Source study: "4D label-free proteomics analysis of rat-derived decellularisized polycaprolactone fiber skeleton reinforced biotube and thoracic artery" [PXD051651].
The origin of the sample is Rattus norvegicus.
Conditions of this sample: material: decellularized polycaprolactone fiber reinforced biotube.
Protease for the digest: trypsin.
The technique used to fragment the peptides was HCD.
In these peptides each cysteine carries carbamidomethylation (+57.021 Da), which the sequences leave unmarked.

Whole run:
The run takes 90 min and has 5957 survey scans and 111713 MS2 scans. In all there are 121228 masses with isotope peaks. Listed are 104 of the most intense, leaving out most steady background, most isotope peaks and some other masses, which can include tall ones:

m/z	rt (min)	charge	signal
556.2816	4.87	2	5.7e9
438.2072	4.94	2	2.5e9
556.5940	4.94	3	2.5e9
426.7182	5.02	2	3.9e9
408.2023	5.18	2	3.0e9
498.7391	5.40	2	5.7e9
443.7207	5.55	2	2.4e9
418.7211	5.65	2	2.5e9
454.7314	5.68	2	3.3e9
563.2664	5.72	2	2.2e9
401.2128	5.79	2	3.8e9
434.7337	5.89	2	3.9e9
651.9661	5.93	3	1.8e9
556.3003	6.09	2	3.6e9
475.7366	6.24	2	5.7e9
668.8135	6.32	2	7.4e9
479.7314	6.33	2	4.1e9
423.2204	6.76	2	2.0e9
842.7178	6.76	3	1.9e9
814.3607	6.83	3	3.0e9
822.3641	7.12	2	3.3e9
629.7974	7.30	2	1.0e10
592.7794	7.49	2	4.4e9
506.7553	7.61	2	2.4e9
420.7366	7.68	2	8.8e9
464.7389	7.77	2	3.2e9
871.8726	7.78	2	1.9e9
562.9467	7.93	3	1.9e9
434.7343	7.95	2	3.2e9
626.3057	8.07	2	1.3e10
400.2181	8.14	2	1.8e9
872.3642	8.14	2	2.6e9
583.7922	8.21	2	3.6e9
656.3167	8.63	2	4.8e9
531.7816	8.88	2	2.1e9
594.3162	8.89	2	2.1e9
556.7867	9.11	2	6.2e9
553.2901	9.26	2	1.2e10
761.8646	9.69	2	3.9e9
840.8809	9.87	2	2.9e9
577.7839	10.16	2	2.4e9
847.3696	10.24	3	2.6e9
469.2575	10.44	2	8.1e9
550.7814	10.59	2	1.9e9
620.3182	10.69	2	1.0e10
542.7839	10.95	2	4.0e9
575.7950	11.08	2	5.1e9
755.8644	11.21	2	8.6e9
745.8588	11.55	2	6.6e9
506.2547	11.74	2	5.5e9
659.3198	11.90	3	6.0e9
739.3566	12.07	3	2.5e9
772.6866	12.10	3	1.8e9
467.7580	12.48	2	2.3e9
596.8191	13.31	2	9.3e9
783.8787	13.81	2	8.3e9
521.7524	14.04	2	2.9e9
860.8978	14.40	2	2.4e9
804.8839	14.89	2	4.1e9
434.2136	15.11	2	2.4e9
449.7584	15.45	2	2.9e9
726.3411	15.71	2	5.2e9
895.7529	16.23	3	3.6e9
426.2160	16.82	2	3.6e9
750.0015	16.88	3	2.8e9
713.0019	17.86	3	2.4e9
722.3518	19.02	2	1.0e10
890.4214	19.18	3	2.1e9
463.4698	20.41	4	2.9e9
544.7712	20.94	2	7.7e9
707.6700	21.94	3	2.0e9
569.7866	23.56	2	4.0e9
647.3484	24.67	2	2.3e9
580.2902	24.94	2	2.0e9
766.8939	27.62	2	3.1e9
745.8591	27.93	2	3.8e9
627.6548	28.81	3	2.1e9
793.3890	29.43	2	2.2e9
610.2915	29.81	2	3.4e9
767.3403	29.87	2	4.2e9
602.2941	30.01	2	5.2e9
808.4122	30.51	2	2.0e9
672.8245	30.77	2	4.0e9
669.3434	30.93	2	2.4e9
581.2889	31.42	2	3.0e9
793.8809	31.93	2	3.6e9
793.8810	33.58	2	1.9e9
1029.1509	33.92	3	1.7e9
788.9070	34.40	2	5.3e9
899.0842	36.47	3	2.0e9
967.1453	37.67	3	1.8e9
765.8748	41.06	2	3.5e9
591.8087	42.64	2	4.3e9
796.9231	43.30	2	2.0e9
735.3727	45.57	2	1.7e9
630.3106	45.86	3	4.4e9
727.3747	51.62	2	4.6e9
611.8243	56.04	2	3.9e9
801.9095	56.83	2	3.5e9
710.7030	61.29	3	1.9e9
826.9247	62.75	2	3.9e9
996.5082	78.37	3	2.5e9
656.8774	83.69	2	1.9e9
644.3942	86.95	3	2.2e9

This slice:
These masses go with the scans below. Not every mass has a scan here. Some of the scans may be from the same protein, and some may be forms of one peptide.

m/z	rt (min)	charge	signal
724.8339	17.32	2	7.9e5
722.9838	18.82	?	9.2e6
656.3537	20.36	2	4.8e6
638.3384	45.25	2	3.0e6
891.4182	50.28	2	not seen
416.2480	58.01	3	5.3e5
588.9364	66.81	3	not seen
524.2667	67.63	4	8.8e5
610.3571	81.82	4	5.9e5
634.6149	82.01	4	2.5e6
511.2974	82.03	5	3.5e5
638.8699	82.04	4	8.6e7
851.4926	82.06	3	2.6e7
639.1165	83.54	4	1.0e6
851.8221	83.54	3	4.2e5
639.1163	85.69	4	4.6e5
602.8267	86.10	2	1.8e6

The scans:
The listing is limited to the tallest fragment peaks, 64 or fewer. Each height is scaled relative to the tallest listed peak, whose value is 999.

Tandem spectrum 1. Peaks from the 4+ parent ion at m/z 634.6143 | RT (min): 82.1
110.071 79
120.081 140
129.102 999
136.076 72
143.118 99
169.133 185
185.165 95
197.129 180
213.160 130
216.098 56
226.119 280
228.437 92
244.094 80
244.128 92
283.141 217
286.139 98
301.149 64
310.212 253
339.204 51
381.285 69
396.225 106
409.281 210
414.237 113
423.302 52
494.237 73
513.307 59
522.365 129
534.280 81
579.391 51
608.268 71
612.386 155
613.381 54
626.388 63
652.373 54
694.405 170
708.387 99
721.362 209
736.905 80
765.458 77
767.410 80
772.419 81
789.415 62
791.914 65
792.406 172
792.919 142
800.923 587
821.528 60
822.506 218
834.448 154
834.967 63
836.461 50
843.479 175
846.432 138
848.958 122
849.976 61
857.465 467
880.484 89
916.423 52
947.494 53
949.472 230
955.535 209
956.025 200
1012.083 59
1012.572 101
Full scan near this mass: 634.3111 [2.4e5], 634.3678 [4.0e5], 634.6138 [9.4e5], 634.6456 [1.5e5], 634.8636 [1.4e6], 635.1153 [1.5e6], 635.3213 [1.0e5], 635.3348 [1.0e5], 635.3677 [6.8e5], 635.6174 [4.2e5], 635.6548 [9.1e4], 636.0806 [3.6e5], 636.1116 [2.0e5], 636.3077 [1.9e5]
Fragment matches:
129.10	y1-H2O
800.92	b14(2+)
857.47	b15(2+)
226.12	y2-H2O
310.21	internal IPV
949.47	b8
822.51	y8
283.14	y3-H2O
409.28	internal PVLV
955.54	b17(2+)
721.36	b6
792.41	b14-NH3(2+)
834.45	b7
522.37	internal PVLVL
848.96	b15-NH3(2+)
414.24	y4
396.23	y4-H2O
708.39	b12(2+)
244.13	y2
772.42	b13(2+)
534.28	b14(3+)
244.09	b2
110.07	imm(H)
494.24	b4
608.27	b5
791.91	b14-H2O(2+)
301.15	y3
626.39	y6
513.31	y5
1012.08	b18(2+)
216.10	a2
579.39	internal PVLVLG
339.20	internal PQL
Leading candidate: NELHNLLDKPQLQGIPVLVLGN(-nh3)K
Probability: 75%
Lower-ranked matches: something unlisted (confidence 25%)

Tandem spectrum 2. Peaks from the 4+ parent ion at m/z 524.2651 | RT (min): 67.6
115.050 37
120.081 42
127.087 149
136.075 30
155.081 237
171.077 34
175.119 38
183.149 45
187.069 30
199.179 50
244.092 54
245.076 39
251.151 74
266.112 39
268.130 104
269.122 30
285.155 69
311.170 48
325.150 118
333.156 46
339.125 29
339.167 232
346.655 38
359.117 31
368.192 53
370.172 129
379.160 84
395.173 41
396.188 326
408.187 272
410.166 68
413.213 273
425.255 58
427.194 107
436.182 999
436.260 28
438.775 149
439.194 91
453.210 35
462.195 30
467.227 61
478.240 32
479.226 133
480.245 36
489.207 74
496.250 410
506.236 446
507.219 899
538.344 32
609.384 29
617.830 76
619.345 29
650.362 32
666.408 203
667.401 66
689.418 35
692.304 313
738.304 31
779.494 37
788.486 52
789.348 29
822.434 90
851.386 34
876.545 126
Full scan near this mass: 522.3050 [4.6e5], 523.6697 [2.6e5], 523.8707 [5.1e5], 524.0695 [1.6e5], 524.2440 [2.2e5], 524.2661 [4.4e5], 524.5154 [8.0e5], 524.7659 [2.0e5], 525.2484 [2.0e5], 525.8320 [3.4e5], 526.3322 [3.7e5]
Fragment matches:
692.30	b5
666.41	y6
438.78	y8(2+)
876.55	y8
617.83	y12(2+)
251.15	b2
346.66	b5(2+)
175.12	y1
779.49	y7
538.34	y4
136.08	imm(Y)
609.38	y5
789.35	b6
Leading candidate: LHYYDPAGGEDPLGAIHLR
Probability: 99%

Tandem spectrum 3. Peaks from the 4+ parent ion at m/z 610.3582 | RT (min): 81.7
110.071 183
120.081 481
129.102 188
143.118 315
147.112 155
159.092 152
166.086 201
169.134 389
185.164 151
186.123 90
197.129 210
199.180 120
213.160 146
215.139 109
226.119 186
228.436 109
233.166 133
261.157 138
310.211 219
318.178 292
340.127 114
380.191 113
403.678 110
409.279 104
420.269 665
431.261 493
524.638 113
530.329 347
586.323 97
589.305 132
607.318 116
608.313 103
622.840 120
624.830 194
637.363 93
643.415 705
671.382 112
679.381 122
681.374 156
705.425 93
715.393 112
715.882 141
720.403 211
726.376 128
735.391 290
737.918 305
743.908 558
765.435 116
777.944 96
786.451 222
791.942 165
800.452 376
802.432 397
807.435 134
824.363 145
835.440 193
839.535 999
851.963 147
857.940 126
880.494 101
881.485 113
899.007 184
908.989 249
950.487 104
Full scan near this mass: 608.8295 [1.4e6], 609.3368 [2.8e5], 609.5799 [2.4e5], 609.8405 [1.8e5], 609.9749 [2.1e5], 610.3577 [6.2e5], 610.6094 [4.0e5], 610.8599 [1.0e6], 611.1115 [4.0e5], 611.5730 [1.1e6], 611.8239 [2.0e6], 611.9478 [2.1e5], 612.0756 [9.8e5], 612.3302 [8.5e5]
Fragment matches:
839.54	y8
643.42	y6
420.27	y8(2+)
743.91	b13(2+)
431.26	y4
169.13	internal PV-CO
800.45	b14(2+)
530.33	y5
318.18	y3
735.39	b13-NH3(2+)
310.21	internal IPV
720.40	b6
197.13	internal PV
835.44	b7
129.10	y1-H2O
226.12	internal PQ
110.07	imm(H)
791.94	b14-NH3(2+)
147.11	y1
185.16	internal VL-CO
213.16	internal VL
261.16	y2
807.44	a7
589.31	b5-H2O
607.32	b5
380.19	b3
715.39	b12(2+)
215.14	a2
409.28	internal PVLV
637.36	internal PQLQGI
Leading candidate: ELHNLLDKPQLQGIPVLVLGNK
Probability: 99%

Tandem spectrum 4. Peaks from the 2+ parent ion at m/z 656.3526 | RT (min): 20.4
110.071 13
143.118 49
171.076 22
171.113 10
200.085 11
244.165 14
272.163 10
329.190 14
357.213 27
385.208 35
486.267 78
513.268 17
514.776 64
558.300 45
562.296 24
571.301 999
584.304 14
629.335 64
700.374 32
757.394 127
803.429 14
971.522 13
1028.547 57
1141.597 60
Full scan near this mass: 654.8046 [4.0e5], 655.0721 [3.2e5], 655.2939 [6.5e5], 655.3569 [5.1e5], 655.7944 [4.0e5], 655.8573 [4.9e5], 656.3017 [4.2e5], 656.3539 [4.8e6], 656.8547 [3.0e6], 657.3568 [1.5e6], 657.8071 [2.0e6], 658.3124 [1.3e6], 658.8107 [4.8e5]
Fragment matches: -
Leading candidate: no reliable match

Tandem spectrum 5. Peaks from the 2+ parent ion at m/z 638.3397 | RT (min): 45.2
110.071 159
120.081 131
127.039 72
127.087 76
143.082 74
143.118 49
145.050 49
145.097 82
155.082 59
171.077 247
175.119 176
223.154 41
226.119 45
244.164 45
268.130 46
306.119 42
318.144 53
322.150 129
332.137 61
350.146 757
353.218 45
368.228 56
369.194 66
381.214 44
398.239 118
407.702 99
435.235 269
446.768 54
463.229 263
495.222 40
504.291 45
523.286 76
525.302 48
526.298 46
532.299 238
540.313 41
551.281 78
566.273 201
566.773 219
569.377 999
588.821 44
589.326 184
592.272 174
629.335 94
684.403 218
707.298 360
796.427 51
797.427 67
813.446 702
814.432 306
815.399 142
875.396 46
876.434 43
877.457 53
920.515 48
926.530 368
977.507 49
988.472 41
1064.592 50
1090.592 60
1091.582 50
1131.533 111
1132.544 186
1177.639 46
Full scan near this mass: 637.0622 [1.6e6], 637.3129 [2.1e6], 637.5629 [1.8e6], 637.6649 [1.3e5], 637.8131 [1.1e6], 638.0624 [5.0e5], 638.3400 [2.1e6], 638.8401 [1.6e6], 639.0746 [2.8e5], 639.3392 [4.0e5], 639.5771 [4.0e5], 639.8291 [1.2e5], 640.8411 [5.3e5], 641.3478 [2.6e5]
Fragment matches:
569.38	y5
350.15	b3
813.45	y7
926.53	y8
707.30	b6
435.24	a4
463.23	b4
532.30	y9(2+)
684.40	y6
175.12	y1
592.27	b5
110.07	imm(H)
322.15	a3
629.34	p-H2O(2+)
551.28	b10(2+)
332.14	b3-H2O
796.43	y7-NH3
875.40	b8
988.47	b9
495.22	internal HIED
Leading candidate: (pyro)-QTHIEDPALIR
Probability: 99%

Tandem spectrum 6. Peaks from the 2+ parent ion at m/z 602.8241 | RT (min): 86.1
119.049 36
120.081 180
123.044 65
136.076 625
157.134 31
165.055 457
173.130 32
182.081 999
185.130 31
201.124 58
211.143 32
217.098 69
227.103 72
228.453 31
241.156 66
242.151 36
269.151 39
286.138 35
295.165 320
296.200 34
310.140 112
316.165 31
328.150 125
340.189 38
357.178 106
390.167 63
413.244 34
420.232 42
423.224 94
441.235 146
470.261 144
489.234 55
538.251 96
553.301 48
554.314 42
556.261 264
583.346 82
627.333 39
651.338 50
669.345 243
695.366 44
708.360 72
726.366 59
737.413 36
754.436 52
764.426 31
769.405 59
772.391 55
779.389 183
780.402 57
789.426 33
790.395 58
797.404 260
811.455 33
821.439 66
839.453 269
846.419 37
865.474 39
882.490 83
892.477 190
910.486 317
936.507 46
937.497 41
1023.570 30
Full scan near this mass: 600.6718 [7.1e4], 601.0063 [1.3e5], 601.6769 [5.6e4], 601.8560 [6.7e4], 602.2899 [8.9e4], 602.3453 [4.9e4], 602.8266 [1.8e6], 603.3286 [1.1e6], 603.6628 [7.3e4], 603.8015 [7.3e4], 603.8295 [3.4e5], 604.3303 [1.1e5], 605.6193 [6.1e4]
Fragment matches:
182.08	y1
136.08	imm(Y)
295.17	y2
910.49	b9
839.45	b8
556.26	internal PETID
669.35	b6
892.48	b9-H2O
441.24	b4
328.15	internal PET
310.14	internal PET-H2O
357.18	internal DLGA
423.22	y4
882.49	a9
227.10	internal PE
821.44	b8-H2O
651.34	y6
554.31	b5
865.47	y8
340.19	b3
242.15	internal LGA
286.14	internal DLG
811.46	a8
211.14	b2
764.43	y7
157.13	internal AL-CO
185.13	internal AL
1023.57	b10
Leading candidate: LPETIDLGALY
Probability: 99%

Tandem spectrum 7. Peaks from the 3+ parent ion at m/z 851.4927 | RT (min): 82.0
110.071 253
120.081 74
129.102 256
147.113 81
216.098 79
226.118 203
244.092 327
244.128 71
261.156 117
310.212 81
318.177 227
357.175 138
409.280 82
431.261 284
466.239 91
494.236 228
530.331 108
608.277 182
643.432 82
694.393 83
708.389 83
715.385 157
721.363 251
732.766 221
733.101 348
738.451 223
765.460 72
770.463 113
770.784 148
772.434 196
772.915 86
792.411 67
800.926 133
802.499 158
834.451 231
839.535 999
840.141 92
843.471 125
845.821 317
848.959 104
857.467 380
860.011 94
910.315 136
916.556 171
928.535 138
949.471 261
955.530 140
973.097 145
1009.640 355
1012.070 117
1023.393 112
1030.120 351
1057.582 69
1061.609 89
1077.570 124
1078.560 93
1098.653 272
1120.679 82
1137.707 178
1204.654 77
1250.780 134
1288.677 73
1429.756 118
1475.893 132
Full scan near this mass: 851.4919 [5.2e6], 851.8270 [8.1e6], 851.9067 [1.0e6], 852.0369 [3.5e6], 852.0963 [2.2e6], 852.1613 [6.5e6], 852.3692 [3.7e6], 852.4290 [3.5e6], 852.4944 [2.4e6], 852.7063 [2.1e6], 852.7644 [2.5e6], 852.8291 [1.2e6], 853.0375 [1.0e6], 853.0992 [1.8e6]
Compared with scan 3, this peptide measures about 114.05 Da heavier. Recurring here: scan 3's y1, y2, y3, y4, y5 and y8. Shifted by that mass, divided by the ion's charge: scan 3's b3 to 494.24 (b4 here), b5 to 721.36 (b6 here), b6 to 834.45 (b7 here), b7 to 949.47 (b8 here), b13(2+) to 800.93 (b14(2+) here).
Fragment matches:
839.54	y8
857.47	b15(2+)
1009.64	y10
1030.12	y19(2+)
733.10	y20(3+) M+1
244.09	b2
845.82	p-NH3(3+)
431.26	y4
1098.65	y20(2+)
949.47	b8
129.10	y1-H2O
110.07	imm(H)
721.36	b6
834.45	b7
494.24	b4
318.18	y3
738.45	y14(2+)
732.77	y20(3+)
226.12	internal PQ
608.28	b5
1137.71	y11
916.56	y17(2+)
802.50	y15(2+)
973.10	y18(2+)
955.53	b17(2+)
357.18	b3
1250.78	y12
800.93	b14(2+)
1475.89	y14
1077.57	b9
1012.07	b18(2+)
261.16	y2
770.46	y21(3+)
530.33	y5
848.96	b15-NH3(2+)
860.01	y16(2+)
466.24	b8-H2O(2+)
1061.61	b19(2+)
708.39	b12(2+)
1120.68	y11-NH3
409.28	internal PVLV
310.21	internal IPV
147.11	y1
216.10	a2
244.13	y2-NH3
792.41	b14-NH3(2+)
Leading candidate: NELHNLLDKPQLQGIPVLVLGNK
Probability: 99%

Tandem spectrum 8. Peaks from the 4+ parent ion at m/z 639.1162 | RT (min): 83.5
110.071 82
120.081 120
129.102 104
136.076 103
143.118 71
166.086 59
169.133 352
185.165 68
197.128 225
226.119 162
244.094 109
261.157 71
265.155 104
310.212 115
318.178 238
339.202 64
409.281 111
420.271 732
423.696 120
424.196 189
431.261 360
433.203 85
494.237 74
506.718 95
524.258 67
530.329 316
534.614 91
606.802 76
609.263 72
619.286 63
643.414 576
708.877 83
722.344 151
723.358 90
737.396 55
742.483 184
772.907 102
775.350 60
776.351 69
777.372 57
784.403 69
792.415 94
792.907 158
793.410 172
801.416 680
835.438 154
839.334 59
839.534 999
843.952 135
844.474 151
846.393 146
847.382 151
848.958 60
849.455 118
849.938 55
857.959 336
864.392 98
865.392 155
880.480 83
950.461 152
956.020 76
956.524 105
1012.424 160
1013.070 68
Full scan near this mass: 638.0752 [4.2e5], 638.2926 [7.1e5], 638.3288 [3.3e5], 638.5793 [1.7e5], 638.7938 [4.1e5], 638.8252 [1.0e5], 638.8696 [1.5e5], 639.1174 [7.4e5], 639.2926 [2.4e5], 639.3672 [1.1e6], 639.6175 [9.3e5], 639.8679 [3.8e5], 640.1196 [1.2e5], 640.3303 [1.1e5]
Relative to scan 7, the neutral mass is about 0.98 Da heavier. Recurring here: that scan's b2, b4, y2, y3, y4, y5 and y8. Moved by the same mass, divided by the ion's charge: that scan's b5 to 609.26, b6 to 722.34, b7 to 835.44, b8 to 950.46, b12(2+) to 708.88.
Fragment matches:
839.53	y8
420.27	y8(2+)
801.42	b14(2+)
643.41	y6
431.26	y4
169.13	internal PV-CO
857.96	b15(2+)
530.33	y5
318.18	y3
197.13	internal PV
742.48	y7
793.41	b14-NH3(2+) M+1
226.12	internal PQ
792.91	b14-NH3(2+)
835.44	b7
950.46	b8
722.34	b6
849.46	b15-H2O(2+) M+1
310.21	internal IPV
409.28	internal PVLV
244.09	b2
956.52	b17(2+) M+1
129.10	y1-H2O
772.91	b13(2+)
792.42	b14-H2O(2+)
534.61	b14(3+)
708.88	b12(2+)
110.07	imm(H)
956.02	b17(2+)
494.24	b4
609.26	b5
261.16	y2
339.20	internal PQL
848.96	b15-H2O(2+)
Leading candidate: NELHN(deam)LLDKPQLQGIPVLVLGNK
Probability: 95%

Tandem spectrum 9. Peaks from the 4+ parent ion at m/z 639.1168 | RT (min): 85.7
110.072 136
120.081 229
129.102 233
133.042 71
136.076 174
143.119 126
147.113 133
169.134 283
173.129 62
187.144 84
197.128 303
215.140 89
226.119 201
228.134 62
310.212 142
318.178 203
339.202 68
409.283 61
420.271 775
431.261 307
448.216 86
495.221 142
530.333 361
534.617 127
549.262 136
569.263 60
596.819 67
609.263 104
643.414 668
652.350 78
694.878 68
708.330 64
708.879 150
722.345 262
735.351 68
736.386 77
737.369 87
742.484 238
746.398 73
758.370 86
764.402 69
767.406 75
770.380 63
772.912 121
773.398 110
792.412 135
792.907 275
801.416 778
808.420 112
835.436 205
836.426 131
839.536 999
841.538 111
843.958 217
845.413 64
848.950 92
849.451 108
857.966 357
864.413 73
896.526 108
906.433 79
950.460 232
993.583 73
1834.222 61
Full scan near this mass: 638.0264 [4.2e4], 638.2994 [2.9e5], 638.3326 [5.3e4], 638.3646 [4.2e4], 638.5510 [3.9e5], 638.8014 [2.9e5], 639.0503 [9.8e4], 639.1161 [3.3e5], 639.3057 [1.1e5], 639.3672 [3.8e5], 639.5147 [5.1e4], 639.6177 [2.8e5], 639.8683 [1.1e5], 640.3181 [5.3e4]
Same precursor as scan 8, but 2 min later. A modification may sit on another residue here, which would move the fragments between the two sites. The peaks in common include that scan's b15(2+), y3, y4, y5, y6, y7, y8 and y8(2+).
Fragment matches:
839.54	y8
801.42	b14(2+)
420.27	y8(2+)
643.41	y6
530.33	y5
857.97	b15(2+)
431.26	y4
197.13	internal PV
169.13	internal PV-CO
792.91	b14-NH3(2+)
722.35	b6
742.48	y7
129.10	y1-H2O
950.46	b8
835.44	b7
318.18	y3
226.12	internal PQ
708.88	b12(2+)
310.21	internal IPV
495.22	b4
110.07	imm(H)
792.41	b14-H2O(2+)
147.11	y1
534.62	b14(3+)
772.91	b13(2+)
849.45	b15-NH3(2+)
609.26	b5
848.95	b15-H2O(2+)
764.40	b13-NH3(2+)
339.20	internal PQL
228.13	internal NL
409.28	internal PVLV
Leading candidate: N(deam)ELHNLLDKPQLQGIPVLVLGNK
Probability: 90%

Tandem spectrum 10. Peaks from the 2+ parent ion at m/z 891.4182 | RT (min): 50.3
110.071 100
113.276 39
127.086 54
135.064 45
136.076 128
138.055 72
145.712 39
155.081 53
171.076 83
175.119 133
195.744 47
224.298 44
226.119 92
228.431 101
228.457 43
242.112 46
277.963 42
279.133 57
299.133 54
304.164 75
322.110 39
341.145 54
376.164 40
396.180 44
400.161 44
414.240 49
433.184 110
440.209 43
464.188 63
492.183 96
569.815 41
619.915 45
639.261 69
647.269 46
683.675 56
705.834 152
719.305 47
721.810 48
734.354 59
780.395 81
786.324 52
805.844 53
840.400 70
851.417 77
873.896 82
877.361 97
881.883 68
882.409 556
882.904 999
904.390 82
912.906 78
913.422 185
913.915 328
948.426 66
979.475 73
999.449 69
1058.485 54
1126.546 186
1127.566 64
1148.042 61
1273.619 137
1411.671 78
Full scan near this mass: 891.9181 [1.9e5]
Fragment matches:
882.90	p-NH3(2+)
882.41	p-H2O(2+)
1126.55	y9
705.83	y11(2+)
1273.62	y10
175.12	y1
136.08	imm(Y)
110.07	imm(H)
492.18	b4-NH3
780.40	y6
851.42	y7
304.16	y2
979.48	y8
639.26	b5-NH3
786.32	b6-NH3
400.16	internal DHF
Leading candidate: QQDHFFQAAYLEER
Probability: 99%

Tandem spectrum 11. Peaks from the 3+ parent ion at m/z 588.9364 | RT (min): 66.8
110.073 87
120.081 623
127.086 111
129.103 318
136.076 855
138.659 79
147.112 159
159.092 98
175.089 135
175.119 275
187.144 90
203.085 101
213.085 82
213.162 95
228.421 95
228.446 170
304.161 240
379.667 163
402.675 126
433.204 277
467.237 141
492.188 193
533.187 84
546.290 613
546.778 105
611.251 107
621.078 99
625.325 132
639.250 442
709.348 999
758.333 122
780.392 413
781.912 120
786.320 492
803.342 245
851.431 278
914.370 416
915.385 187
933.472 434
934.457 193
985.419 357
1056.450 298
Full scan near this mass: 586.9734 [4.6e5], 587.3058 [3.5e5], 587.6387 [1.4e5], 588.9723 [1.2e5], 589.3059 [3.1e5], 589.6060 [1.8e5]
Against scan 10, the neutral mass is about 17.03 Da lighter. Shared peaks include scan 10's y1, y2, y6 and y7.
Fragment matches:
709.35	y5
136.08	imm(Y)
120.08	imm(F)
546.29	y4
786.32	b6
639.25	b5
914.37	b7
780.39	y6
985.42	b8
1056.45	b9
851.43	y7
433.20	y3
175.12	y1
304.16	y2
492.19	b4
110.07	imm(H)
Leading candidate: (pyro)-QQDHFFQAAYLEER
Probability: 99%

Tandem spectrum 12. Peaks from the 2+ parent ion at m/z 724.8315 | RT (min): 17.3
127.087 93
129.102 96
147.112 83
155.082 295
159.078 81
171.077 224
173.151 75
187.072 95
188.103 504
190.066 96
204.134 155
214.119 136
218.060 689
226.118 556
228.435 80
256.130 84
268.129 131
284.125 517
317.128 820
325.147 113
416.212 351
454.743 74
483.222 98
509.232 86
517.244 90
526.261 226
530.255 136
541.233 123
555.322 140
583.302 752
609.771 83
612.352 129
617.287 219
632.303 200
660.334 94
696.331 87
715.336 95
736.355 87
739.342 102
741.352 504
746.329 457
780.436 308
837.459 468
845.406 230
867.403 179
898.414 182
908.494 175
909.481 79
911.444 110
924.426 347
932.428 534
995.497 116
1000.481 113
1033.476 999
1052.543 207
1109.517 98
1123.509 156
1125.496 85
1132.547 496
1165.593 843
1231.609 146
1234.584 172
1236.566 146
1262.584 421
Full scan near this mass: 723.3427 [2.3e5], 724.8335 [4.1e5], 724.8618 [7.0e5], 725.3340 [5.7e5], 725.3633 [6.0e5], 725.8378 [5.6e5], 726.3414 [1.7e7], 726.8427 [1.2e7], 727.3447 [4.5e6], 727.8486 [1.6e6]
Fragment matches:
1033.48	b10
317.13	b3
218.06	b2
932.43	y9
1132.55	y11
746.33	y7
416.21	y4
845.41	y8
617.29	y6
204.13	y2
1231.61	y12
530.26	y5
190.07	a2
129.10	y1-H2O
517.24	b5
696.33	y13(2+)
147.11	y1
Leading candidate: GCVVTSVESNPDGK
Probability: 90%

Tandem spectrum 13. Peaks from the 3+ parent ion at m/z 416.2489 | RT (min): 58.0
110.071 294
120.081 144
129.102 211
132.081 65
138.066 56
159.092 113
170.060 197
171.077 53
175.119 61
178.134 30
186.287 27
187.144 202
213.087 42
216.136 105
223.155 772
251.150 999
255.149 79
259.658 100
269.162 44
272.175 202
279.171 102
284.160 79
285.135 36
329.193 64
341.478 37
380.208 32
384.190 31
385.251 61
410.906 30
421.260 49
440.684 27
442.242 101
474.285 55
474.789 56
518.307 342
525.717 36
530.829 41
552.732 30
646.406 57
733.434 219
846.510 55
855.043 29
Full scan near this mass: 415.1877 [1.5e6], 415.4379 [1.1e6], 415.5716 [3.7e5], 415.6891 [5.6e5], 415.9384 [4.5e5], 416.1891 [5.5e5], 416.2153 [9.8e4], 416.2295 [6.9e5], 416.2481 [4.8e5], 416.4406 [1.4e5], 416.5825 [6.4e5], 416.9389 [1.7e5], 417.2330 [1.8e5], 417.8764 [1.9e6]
Fragment matches:
518.31	y4
733.43	y6
272.18	a2
120.08	imm(F)
159.09	imm(W)
259.66	y4(2+)
175.12	y1
646.41	y5
474.79	y8(2+) M+1
474.29	y8(2+)
846.51	y7
421.26	y3
530.83	y9(2+)
Leading candidate: WITISKPVFR
Probability: 99%

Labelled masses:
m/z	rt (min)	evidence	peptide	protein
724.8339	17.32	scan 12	GCVVTSVESNPDGK	Plek
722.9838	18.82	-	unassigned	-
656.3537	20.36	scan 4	unassigned	-
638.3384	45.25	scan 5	(pyro)-QTHIEDPALIR	Ndufb4
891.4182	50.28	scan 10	QQDHFFQAAYLEER	Plek
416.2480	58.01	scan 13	WITISKPVFR	Tmem126a
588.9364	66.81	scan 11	(pyro)-QQDHFFQAAYLEER	Plek
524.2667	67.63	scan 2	LHYYDPAGGEDPLGAIHLR	Plek
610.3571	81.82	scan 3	ELHNLLDKPQLQGIPVLVLGNK	Arl8b
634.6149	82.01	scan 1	NELHNLLDKPQLQGIPVLVLGN(-nh3)K (uncertain)	Arl8b, if the peptide is right
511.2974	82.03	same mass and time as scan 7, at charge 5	NELHNLLDKPQLQGIPVLVLGNK	Arl8b
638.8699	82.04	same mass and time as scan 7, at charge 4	NELHNLLDKPQLQGIPVLVLGNK	Arl8b
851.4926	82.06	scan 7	NELHNLLDKPQLQGIPVLVLGNK	Arl8b
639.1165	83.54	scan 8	NELHN(deam)LLDKPQLQGIPVLVLGNK	Arl8b
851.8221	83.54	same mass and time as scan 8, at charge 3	NELHN(deam)LLDKPQLQGIPVLVLGNK	Arl8b
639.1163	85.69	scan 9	N(deam)ELHNLLDKPQLQGIPVLVLGNK	Arl8b
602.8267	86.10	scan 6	LPETIDLGALY	Plek

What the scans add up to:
- Scans 2, 6, 10, 11 and 12: 4 peptides of Pleckstrin (Plek, Q4KM33). These scans cover residues 76-89, 120-130 and 275-307 of its 350 residues.
- Scans 3, 7, 8 and 9: 2 peptides of ADP-ribosylation factor-like protein 8B (Arl8b, Q66HA6). These scans cover residues 109-131 of its 186 residues. Scan 1 may belong here too.